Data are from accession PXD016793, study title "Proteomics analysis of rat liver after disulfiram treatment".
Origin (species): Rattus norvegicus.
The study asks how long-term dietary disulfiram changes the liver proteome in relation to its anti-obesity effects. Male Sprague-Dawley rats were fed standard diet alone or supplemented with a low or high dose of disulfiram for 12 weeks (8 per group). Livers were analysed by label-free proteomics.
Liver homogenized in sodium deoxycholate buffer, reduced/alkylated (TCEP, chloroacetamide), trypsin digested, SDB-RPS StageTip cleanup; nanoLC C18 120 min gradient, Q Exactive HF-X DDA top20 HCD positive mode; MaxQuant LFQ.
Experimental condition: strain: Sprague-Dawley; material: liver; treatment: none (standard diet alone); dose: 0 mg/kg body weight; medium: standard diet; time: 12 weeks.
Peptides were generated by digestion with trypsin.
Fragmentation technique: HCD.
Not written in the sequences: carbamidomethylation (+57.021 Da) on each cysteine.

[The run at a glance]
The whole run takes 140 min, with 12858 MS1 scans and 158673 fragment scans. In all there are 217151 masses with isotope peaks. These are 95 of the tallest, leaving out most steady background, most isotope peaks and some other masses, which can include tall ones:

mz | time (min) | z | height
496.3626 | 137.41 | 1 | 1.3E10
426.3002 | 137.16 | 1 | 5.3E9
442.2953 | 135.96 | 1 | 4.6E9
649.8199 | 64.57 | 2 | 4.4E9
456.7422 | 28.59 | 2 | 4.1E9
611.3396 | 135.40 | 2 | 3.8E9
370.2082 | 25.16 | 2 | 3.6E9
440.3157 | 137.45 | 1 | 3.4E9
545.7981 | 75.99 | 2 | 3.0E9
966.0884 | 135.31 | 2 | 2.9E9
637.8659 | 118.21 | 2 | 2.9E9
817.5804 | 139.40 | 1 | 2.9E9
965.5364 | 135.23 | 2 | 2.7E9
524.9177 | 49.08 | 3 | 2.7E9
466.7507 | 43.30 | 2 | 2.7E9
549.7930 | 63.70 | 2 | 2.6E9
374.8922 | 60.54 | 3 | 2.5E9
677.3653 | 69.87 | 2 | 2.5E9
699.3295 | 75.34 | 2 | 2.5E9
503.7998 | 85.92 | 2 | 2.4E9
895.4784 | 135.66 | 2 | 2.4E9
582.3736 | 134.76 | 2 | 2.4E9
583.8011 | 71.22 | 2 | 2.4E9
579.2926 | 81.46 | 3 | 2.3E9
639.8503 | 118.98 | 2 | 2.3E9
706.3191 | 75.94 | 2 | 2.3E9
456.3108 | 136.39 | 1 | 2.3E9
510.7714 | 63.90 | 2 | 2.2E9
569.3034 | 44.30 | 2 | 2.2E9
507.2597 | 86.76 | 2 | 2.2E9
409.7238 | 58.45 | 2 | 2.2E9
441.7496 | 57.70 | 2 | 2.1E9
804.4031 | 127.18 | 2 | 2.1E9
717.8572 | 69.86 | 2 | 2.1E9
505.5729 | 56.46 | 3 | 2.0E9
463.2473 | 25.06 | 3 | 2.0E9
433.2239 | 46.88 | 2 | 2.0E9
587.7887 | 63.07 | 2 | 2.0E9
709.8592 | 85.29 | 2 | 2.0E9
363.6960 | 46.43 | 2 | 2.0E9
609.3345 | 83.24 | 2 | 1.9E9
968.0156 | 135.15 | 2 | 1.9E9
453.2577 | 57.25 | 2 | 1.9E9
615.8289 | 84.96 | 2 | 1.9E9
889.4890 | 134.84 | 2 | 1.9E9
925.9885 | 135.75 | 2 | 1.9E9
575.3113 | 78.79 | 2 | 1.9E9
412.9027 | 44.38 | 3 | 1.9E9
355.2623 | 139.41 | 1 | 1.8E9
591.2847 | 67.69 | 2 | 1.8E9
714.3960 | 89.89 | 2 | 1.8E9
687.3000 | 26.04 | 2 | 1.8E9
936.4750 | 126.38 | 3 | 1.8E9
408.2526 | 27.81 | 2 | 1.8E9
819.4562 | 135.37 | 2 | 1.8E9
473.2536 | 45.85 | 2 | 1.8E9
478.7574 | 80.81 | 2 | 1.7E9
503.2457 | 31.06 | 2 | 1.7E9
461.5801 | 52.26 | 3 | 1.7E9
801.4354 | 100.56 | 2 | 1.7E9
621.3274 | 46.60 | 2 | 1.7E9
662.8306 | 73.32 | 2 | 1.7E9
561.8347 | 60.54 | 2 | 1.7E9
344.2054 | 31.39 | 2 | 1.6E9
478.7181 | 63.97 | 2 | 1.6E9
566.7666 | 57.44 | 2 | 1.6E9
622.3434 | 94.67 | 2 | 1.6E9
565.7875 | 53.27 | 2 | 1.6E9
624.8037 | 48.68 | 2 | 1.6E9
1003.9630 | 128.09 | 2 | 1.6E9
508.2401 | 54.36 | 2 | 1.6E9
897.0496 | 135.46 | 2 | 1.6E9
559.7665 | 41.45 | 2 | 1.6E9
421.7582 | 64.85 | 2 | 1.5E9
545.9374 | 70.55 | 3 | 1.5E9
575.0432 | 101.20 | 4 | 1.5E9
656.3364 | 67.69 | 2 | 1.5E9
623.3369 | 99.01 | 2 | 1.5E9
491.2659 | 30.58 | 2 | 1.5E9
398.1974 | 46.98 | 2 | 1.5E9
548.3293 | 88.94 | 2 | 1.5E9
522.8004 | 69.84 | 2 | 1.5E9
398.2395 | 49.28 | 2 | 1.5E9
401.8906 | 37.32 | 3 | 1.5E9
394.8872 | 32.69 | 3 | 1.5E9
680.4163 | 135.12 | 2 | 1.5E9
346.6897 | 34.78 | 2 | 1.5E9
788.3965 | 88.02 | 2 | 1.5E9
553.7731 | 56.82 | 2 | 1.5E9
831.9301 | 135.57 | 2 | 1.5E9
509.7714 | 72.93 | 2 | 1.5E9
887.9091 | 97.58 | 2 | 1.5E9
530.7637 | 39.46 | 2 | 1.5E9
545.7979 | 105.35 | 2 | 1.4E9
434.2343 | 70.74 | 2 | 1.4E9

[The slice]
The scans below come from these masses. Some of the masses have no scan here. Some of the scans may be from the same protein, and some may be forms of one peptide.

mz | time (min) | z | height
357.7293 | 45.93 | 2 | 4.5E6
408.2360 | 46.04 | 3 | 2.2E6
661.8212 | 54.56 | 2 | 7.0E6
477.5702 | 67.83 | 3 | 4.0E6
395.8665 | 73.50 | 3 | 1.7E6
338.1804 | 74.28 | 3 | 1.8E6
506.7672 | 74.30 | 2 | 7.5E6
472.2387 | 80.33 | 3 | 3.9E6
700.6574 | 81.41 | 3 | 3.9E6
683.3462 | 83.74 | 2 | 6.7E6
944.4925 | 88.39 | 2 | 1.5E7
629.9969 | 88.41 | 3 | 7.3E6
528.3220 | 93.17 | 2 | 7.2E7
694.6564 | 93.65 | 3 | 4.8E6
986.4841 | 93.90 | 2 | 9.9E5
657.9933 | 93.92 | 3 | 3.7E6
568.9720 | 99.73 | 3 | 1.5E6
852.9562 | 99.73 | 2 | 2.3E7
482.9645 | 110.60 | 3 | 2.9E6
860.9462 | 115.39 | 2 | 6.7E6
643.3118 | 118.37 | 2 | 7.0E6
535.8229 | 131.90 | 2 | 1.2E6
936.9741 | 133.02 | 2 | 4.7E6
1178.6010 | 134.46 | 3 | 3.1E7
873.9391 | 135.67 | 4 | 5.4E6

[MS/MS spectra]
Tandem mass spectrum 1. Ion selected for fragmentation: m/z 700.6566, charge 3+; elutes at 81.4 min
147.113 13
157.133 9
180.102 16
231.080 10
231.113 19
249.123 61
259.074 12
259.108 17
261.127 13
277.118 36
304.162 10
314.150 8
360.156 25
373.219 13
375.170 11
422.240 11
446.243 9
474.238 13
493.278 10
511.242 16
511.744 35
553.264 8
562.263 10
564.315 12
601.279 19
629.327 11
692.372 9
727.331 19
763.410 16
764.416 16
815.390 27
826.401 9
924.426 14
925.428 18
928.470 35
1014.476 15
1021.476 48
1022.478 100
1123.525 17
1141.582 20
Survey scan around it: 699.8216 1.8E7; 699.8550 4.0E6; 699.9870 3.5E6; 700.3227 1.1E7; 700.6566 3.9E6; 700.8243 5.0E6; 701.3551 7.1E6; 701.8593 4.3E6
Interpreted peaks:
mz,ion
157.133,a2
373.219,y3
511.242,b5-17
727.331,y6
826.401,y7
1014.476,y9
Candidates:
1. LAQTNDM(ox)FFSTVGCHPTR isolated at M+2: 0.60
From: Deoxyribonuclease TATDN1 (Tatdn1, A0A8I6AHP3), if the peptide is right

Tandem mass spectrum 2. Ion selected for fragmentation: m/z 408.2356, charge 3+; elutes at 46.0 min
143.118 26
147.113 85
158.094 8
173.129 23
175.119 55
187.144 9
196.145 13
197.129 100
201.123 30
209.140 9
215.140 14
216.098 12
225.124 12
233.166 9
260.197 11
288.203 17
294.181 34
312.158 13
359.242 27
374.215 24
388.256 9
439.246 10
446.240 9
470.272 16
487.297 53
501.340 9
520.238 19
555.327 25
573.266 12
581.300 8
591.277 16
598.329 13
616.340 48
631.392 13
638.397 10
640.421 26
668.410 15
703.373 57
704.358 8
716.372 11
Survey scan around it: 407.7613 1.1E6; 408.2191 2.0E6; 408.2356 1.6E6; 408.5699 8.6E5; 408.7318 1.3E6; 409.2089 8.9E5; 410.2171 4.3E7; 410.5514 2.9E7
Interpreted peaks:
mz,ion
147.113,y1
225.124,b2-17
260.197,y2
312.158,b3-17
388.256,y3
439.246,y7-17^2+
501.340,y4
638.397,y5
Candidates:
1. QLSQQHIQIK: 0.95
From: Angiopoietin-related protein 3 (Angptl3, F7FHP0)

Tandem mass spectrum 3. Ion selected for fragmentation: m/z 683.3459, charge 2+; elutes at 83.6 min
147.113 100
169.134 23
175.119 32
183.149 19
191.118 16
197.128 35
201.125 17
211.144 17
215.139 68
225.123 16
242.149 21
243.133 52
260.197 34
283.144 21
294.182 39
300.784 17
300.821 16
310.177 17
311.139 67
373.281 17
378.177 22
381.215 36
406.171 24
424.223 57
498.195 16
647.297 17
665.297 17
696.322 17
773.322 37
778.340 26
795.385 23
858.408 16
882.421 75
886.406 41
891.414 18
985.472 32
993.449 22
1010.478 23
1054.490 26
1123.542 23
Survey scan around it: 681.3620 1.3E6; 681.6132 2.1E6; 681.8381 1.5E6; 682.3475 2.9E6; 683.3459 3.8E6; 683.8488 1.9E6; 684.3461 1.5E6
Interpreted peaks:
mz,ion
147.113,y1
215.139,a2
225.123,b2-18
243.133,b2
310.177,y2
696.322,y5
795.385,y6
882.421,y7
993.449,y8-17
1010.478,y8
Candidates:
1. ELLQSVEEQYK: 0.99
From: Angiopoietin-related protein 3 (Angptl3, F7FHP0)

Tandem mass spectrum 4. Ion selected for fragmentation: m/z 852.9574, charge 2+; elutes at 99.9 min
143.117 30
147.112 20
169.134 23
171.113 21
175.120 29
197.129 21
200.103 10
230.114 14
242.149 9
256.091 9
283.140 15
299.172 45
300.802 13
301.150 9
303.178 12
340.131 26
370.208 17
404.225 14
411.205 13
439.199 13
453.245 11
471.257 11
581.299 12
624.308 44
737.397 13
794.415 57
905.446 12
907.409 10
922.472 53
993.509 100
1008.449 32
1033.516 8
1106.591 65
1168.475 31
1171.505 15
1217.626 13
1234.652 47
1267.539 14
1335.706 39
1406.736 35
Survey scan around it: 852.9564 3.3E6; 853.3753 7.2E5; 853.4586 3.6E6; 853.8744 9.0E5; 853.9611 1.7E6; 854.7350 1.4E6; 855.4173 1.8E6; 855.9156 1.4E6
Interpreted peaks:
mz,ion
143.117,a2
171.113,b2
175.120,y1
200.103,int QA
230.114,int TQ
242.149,int LQ
283.140,int QAT-18
299.172,b3
301.150,int QAT
303.178,y3
370.208,b4
404.225,y4
453.245,b5-18
471.257,b5
581.299,b6-18
624.308,y6
737.397,y7
794.415,y8
905.446,y9-17
922.472,y9
993.509,y10
1106.591,y11
1217.626,y12-17
1234.652,y12
1335.706,y13
1406.736,y14
Candidates:
1. GLQATQLAQGLGYTGAR: 0.99
From: RCG20339, isoform CRA_b (Tstd1, A6JFZ7)

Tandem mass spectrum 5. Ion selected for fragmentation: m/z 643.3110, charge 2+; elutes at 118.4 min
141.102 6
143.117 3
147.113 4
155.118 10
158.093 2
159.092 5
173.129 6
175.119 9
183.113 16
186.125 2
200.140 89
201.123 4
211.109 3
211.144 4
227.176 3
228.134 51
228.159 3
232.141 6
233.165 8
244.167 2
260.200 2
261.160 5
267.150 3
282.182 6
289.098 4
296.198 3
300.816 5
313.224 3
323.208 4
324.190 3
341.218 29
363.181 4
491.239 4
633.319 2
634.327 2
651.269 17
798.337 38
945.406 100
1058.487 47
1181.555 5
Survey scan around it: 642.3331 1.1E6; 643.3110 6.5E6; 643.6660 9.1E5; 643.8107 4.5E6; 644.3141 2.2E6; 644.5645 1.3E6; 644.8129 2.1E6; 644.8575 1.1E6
Interpreted peaks:
mz,ion
158.093,y1-17
175.119,y1
200.140,a2
211.109,b2-17
227.176,int LI
228.134,b2
232.141,y2
233.165,int IF-28
261.160,int IF
289.098,int CQ
313.224,a3
323.208,b3-18
324.190,b3-17
341.218,b3
363.181,y3
491.239,y4
651.269,y5
798.337,y6
945.406,y7
1058.487,y8
Candidates:
1. NLIFFCQMGR: 0.99
From: RCG20339, isoform CRA_b (Tstd1, A6JFZ7)

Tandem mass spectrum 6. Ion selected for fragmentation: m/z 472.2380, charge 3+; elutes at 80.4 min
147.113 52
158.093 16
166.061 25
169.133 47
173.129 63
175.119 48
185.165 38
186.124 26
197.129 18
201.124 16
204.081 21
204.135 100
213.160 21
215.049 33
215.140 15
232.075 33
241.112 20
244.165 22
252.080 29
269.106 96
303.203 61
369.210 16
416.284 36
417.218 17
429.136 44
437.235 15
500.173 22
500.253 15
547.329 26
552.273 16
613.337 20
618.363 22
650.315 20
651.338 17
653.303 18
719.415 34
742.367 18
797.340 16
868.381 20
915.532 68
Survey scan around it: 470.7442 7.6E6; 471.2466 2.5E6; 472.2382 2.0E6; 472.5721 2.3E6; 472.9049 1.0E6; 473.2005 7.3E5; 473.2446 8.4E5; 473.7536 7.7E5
Interpreted peaks:
mz,ion
147.113,y1
169.133,int PV-28
173.129,int VT-28
185.165,int LV-28
186.124,y2-18
197.129,int PV
201.124,int VT
204.081,a2
204.135,y2
213.160,int LV
232.075,b2
241.112,int MH-28
269.106,int MH
303.203,y3
369.210,int PVTA
416.284,y4
417.218,int TAML
429.136,int CMH
500.173,b4
500.253,int PVTAM
547.329,y5
613.337,int PVTAML
618.363,y6
719.415,y7
797.340,b7
868.381,b8
915.532,y9
Candidates:
1. ACMHPVTAMLVGK: 0.99
From: Leukotriene A-4 hydrolase (Lta4h, P30349)

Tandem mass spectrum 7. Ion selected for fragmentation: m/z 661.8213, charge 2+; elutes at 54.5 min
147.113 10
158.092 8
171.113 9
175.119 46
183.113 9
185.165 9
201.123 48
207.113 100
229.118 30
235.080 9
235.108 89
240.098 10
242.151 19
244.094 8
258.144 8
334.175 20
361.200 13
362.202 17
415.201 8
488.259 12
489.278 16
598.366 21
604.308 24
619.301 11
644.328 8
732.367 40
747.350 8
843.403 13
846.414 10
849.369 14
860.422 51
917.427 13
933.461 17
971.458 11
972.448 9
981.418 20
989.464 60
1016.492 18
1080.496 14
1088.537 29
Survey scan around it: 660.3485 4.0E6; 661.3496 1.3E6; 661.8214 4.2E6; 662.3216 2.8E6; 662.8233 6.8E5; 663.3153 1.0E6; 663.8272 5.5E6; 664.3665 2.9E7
Interpreted peaks:
mz,ion
158.092,y1-17
175.119,y1
183.113,int SI-18
201.123,int SI
207.113,a2
229.118,int VE
235.108,b2
244.094,int QD
334.175,b3
489.278,y4
604.308,y5
732.367,y6
843.403,y7-17
860.422,y7
971.458,y8-18
972.448,y8-17
989.464,y8
1088.537,y9
Candidates:
1. SFVEQQDNSIR: 0.99
From: Angiopoietin-related protein 3 (Angptl3, F7FHP0)
Apparently also in the isolation window: IQM(ox)SNLMNQAR (2+), giving b2 242.151, y4 488.259, y5 619.301, y8 933.461, y9 1080.496

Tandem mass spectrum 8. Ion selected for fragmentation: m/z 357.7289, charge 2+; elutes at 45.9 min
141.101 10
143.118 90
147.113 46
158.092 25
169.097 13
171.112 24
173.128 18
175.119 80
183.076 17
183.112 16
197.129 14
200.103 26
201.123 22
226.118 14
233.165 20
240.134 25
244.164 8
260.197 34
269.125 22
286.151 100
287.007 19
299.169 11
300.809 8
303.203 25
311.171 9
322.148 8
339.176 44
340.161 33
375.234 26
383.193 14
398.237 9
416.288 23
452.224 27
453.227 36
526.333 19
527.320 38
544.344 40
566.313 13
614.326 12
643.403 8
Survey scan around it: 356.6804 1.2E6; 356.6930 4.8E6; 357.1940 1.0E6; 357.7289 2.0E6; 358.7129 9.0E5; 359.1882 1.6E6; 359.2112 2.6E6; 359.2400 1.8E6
Interpreted peaks:
mz,ion
143.118,a2
147.113,y1
171.112,b2
299.169,b3
303.203,y3
398.237,int VQIG
416.288,y4
527.320,y5-17
544.344,y5
643.403,y6
Candidates:
1. AVQIGVK: 0.98
From: Deoxyribonuclease TATDN1 (Tatdn1, A0A8I6AHP3)

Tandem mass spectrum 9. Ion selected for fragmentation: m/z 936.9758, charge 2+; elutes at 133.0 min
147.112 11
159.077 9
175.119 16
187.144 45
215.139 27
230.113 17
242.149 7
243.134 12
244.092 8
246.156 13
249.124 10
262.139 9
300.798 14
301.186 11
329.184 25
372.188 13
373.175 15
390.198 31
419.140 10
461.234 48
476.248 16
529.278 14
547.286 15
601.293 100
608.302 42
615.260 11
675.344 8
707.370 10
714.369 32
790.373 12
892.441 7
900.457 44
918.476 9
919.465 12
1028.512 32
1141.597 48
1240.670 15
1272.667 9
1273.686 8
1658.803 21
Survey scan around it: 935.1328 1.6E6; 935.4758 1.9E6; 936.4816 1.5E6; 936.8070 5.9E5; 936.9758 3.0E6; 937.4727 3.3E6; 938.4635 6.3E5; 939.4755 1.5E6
Interpreted peaks:
mz,ion
175.119,y1
187.144,a2
215.139,b2
242.149,int LQ
246.156,y2
419.140,int SSDE
601.293,y5
615.260,b6-18
714.369,y6
900.457,y7
1028.512,y8
1141.597,y9
1240.670,y10
1658.803,y14
Candidates:
1. TISSDEVLQWLPEEAR: 0.99
From: LLGL scribble cell polarity complex component 2 (Llgl2, A0A8I5Y153)

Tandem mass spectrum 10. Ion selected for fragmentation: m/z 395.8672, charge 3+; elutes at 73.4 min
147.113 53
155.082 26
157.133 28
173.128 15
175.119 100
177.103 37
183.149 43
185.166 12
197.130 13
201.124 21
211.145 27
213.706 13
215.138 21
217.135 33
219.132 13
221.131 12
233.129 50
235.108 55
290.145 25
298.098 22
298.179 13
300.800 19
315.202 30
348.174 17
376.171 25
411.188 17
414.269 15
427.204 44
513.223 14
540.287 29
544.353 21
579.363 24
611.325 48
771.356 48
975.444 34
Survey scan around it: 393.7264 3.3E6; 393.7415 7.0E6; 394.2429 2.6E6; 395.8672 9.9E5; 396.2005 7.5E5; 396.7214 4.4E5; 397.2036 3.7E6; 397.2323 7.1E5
Interpreted peaks:
mz,ion
175.119,y1
183.149,a2
211.145,b2
290.145,y2
427.204,y3
540.287,y4
611.325,y5
771.356,y6
975.444,y8
Candidates:
1. LPGFCALHDR: 0.99
From: LLGL scribble cell polarity complex component 2 (Llgl2, A0A8I5Y153)

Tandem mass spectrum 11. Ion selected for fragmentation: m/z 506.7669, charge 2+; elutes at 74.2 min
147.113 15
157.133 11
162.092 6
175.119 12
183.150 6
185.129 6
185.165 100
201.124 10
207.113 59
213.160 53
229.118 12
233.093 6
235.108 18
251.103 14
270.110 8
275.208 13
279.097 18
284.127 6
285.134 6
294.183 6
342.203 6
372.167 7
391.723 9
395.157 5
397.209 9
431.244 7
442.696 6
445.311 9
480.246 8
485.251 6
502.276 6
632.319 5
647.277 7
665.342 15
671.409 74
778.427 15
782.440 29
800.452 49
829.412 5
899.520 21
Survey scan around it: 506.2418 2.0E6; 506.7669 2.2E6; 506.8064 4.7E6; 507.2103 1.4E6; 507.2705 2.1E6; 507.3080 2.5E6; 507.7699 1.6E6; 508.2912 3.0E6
Interpreted peaks:
mz,ion
147.113,y1
207.113,a2
235.108,b2
294.183,y2
372.167,int YAH
431.244,y3
485.251,y4-17
502.276,y4
665.342,y5
778.427,y6
Candidates:
1. SFLYAHFK: 0.99
From: Leukotriene A-4 hydrolase (Lta4h, P30349)

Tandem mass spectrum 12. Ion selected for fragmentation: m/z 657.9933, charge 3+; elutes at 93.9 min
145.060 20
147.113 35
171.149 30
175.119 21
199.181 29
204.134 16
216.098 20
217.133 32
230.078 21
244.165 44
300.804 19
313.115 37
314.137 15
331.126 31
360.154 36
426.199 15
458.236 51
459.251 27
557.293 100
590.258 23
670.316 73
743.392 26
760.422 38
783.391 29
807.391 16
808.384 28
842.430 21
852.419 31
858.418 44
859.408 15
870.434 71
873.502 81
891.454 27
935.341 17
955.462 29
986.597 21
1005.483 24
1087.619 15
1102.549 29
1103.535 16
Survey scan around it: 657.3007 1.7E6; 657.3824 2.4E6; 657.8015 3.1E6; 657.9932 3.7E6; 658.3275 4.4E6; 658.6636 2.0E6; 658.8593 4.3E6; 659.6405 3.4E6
Interpreted peaks:
mz,ion
147.113,y1
244.165,y2
314.137,int PSE
360.154,int PFD
458.236,b4
557.293,y5
670.316,b6
743.392,y7
783.391,b7
842.430,a8
852.419,b8-18
858.418,y8
870.434,b8
1005.483,y9
1102.549,y10
Candidates:
1. SRVDPDLSPFDSVPSEPK: 0.99
From: Angiopoietin-related protein 3 (Angptl3, F7FHP0)

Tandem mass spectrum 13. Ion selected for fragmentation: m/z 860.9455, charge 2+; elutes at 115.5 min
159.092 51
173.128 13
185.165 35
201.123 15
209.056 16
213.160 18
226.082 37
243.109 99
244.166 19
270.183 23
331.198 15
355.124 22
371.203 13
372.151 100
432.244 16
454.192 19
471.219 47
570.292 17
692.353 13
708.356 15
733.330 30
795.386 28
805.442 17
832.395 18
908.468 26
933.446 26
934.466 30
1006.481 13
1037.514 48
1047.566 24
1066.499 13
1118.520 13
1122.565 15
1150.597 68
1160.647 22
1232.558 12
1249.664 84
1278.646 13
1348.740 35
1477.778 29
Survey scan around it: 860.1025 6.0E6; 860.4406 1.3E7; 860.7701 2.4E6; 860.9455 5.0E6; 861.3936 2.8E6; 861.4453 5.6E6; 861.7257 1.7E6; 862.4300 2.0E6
Interpreted peaks:
mz,ion
173.128,int IS-28
185.165,int VI-28
201.123,int IS
213.160,int VI
226.082,b2-17
243.109,b2
244.166,y2
331.198,y3
355.124,b3-17
372.151,b3
432.244,y4
454.192,b4-17
471.219,b4
570.292,b5
708.356,y6
795.386,y7
908.468,y8
1037.514,y9
1150.597,y10
1249.664,y11
1348.740,y12
1477.778,y13
Candidates:
1. NQEVVIEISFETSPK isolated at M+1: 0.99
From: Leukotriene A-4 hydrolase (Lta4h, P30349)

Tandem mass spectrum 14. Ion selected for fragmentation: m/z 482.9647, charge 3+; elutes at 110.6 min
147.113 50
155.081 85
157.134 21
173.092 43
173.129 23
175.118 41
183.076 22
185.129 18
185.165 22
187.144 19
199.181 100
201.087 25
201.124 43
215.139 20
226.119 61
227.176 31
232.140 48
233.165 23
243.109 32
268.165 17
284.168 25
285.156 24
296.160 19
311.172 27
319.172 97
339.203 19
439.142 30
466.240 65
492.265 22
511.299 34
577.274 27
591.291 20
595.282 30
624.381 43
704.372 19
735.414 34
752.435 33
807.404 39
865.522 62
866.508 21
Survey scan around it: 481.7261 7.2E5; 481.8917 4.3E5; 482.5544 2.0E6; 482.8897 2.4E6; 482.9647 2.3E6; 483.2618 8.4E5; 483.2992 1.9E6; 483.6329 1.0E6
Interpreted peaks:
mz,ion
147.113,y1
199.181,a2
227.176,b2
243.109,int ANG
285.156,int NGL
511.299,y5
624.381,y6
735.414,y7-17
752.435,y7
865.522,y8
Candidates:
1. ILANGLLQLGHGLK: 0.90
From: Angiopoietin-related protein 3 (Angptl3, F7FHP0)

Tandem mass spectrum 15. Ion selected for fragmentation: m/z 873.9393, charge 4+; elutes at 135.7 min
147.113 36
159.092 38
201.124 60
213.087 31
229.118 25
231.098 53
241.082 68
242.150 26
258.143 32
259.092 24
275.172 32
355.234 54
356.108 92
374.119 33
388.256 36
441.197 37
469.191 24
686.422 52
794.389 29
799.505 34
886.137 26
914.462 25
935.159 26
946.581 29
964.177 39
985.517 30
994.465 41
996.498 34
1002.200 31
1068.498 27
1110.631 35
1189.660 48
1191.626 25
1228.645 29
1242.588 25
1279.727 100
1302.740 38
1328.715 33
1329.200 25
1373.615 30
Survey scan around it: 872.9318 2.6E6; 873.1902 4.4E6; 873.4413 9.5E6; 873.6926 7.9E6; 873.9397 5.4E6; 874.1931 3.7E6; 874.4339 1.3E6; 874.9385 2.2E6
Interpreted peaks:
mz,ion
147.113,y1
201.124,int SI
229.118,int DL
231.098,a2
241.082,b2-18
242.150,int QL
258.143,y2-17
259.092,b2
275.172,y2
356.108,b3-18
374.119,b3
388.256,y3
469.191,b4-18
686.422,y6
799.505,y7
946.581,y8
985.517,y17^2+
1189.660,y10
1302.740,y11
Candidates:
1. EEDLN(deam)SFSIEDLKDLSSHQLNEFLAQVLQK isolated at M+2: 0.50
2. EEDLNSFSIEDLKDLSSHQLNEFLAQVLQK isolated at M+3: 0.30
3. EEDLNSFSIEDLKDLSSHQ(deam)LNEFLAQVLQK isolated at M+2: 0.10
A deamidated peptide is hard to tell from a heavier isotope of the unmodified one.
From: Leukotriene A-4 hydrolase (Lta4h, P30349)

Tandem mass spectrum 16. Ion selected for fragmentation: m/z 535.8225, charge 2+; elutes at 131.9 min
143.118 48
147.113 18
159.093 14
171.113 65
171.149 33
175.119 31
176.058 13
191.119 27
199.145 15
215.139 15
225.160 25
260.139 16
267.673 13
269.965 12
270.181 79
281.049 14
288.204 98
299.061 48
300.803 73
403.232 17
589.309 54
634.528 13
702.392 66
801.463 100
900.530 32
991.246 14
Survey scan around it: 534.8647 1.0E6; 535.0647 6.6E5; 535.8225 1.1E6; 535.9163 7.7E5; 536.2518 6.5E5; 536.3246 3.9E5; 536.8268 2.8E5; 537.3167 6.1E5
Interpreted peaks:
mz,ion
143.118,a2
159.093,immonium W
171.113,b2
171.149,int VV-28
175.119,y1
199.145,int VV
270.181,b3
288.204,y2
403.232,y3
589.309,y4
702.392,y5
801.463,y6
900.530,y7
Candidates:
1. GLVVIWDLR: 0.99
From: LLGL scribble cell polarity complex component 2 (Llgl2, A0A8I5Y153)

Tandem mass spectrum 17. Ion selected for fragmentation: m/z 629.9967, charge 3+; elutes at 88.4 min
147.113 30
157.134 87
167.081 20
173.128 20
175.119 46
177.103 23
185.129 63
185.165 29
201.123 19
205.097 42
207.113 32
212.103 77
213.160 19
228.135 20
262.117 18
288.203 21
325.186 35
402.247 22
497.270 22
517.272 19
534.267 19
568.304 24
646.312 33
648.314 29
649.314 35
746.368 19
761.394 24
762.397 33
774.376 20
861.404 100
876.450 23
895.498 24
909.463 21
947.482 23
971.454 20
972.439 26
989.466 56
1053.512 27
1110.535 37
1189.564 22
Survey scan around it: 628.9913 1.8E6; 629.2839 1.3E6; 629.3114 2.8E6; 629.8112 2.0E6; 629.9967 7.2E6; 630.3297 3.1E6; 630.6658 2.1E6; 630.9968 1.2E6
Interpreted peaks:
mz,ion
157.134,a2
173.128,int TV-28
175.119,y1
185.129,b2
201.123,int TV
228.135,int VQ
288.203,y2
325.186,b4-18
402.247,y3
497.270,b6-18
517.272,y4
568.304,b7-18
646.312,y5
774.376,y6
861.404,y7
971.454,y8-18
972.439,y8-17
989.466,y8
1189.564,y10
Candidates:
1. ALTGTAALTVQSQEDNLR: 0.99
From: Leukotriene A-4 hydrolase (Lta4h, P30349)

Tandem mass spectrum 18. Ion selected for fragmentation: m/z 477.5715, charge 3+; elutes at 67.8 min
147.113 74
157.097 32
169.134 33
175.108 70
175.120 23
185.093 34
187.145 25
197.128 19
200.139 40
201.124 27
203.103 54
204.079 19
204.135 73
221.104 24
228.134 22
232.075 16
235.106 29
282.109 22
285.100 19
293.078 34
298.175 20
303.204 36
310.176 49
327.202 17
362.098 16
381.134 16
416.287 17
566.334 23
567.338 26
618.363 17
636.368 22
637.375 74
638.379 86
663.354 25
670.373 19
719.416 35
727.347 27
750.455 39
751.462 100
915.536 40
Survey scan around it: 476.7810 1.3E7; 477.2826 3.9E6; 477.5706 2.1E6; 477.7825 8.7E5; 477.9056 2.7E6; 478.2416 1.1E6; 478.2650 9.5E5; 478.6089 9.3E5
Against scan 6, this peptide measures about 16.00 Da heavier. Shared peaks include scan 6's b2, y1, y2, y3, y4, y6, y7 and y9.
Interpreted peaks:
mz,ion
147.113,y1
204.079,a2
204.135,y2
232.075,b2
298.175,int PVT
303.204,y3
416.287,y4
618.363,y6
719.416,y7
915.536,y9
Candidates:
1. ACM(ox)HPVTAMLVGK: 0.99
From: Leukotriene A-4 hydrolase (Lta4h, P30349)

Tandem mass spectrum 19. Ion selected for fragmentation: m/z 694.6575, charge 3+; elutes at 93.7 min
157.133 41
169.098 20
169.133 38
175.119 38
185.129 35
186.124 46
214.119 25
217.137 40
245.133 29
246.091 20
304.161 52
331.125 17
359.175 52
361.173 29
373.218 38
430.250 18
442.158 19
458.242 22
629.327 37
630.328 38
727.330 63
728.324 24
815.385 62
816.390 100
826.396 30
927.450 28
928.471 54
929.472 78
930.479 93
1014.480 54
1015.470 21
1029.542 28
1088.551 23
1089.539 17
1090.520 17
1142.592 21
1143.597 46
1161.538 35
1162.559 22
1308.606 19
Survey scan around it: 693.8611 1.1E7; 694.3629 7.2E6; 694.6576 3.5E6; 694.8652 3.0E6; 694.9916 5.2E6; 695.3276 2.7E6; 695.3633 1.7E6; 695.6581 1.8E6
Interpreted peaks:
mz,ion
157.133,a2
175.119,y1
185.129,b2
331.125,int TND
373.218,y3
727.330,y6
826.396,y7
927.450,y8
1014.480,y9
1161.538,y10
1308.606,y11
Candidates:
1. LAQTNDMFFSTVGCHPTR: 0.99
From: Deoxyribonuclease TATDN1 (Tatdn1, A0A8I6AHP3)
Apparently also in the isolation window: IMNVIGEPIDER (2+), giving b2 245.133, y2 304.161, b3 359.175, b4 458.242, y5 629.327, y7 815.385, y8 928.471

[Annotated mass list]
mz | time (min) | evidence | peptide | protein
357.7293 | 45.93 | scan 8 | AVQIGVK | Tatdn1
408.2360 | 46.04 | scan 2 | QLSQQHIQIK | Angptl3
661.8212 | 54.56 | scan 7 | SFVEQQDNSIR | Angptl3
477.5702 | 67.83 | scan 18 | ACM(ox)HPVTAMLVGK | Lta4h
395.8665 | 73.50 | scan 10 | LPGFCALHDR | Llgl2
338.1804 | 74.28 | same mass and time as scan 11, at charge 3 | SFLYAHFK | Lta4h
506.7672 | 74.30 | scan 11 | SFLYAHFK | Lta4h
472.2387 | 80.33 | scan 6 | ACMHPVTAMLVGK | Lta4h
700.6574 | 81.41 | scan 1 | LAQTNDM(ox)FFSTVGCHPTR isolated at M+2 (uncertain) | Tatdn1, if the peptide is right
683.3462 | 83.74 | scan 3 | ELLQSVEEQYK | Angptl3
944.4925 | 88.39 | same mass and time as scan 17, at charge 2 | ALTGTAALTVQSQEDNLR | Lta4h
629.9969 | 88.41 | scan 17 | ALTGTAALTVQSQEDNLR | Lta4h
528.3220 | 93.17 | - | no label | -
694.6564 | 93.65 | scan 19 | LAQTNDMFFSTVGCHPTR | Tatdn1
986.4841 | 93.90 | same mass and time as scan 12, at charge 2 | SRVDPDLSPFDSVPSEPK | Angptl3
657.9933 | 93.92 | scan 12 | SRVDPDLSPFDSVPSEPK | Angptl3
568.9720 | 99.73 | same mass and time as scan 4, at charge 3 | GLQATQLAQGLGYTGAR | Tstd1
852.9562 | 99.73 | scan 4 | GLQATQLAQGLGYTGAR | Tstd1
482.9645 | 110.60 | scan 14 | ILANGLLQLGHGLK | Angptl3
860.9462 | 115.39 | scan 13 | NQEVVIEISFETSPK isolated at M+1 | Lta4h
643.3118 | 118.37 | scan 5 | NLIFFCQMGR | Tstd1
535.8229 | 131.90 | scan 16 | GLVVIWDLR | Llgl2
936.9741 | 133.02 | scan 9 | TISSDEVLQWLPEEAR | Llgl2
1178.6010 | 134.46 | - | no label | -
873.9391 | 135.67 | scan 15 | EEDLN(deam)SFSIEDLKDLSSHQLNEFLAQVLQK isolated at M+2 (uncertain) | Lta4h

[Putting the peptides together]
- Scans 2, 3, 7, 12 and 14: 5 peptides of Angiopoietin-related protein 3 (Angptl3, F7FHP0). These scans cover residues 17-34, 45-58 and 166-197 of its 455 residues.
- Scans 4 and 5: 2 peptides of RCG20339, isoform CRA_b (Tstd1, A6JFZ7). These scans cover residues 92-101 and 103-119 of its 133 residues.
- Scans 6, 11, 13, 15, 17 and 18: 5 peptides of Leukotriene A-4 hydrolase (Lta4h, P30349). These scans cover residues 34-51, 98-112, 427-434, 481-510 and 594-606 of its 611 residues.
- Scans 8 and 19: 2 peptides of Deoxyribonuclease TATDN1 (Tatdn1, A0A8I6AHP3). These scans cover residues 39-45 and 63-80 of its 295 residues. Scan 1 may belong here too.
- Scans 9, 10 and 16: 3 peptides of LLGL scribble cell polarity complex component 2 (Llgl2, A0A8I5Y153). These scans cover residues 209-234 and 262-270 of its 1081 residues.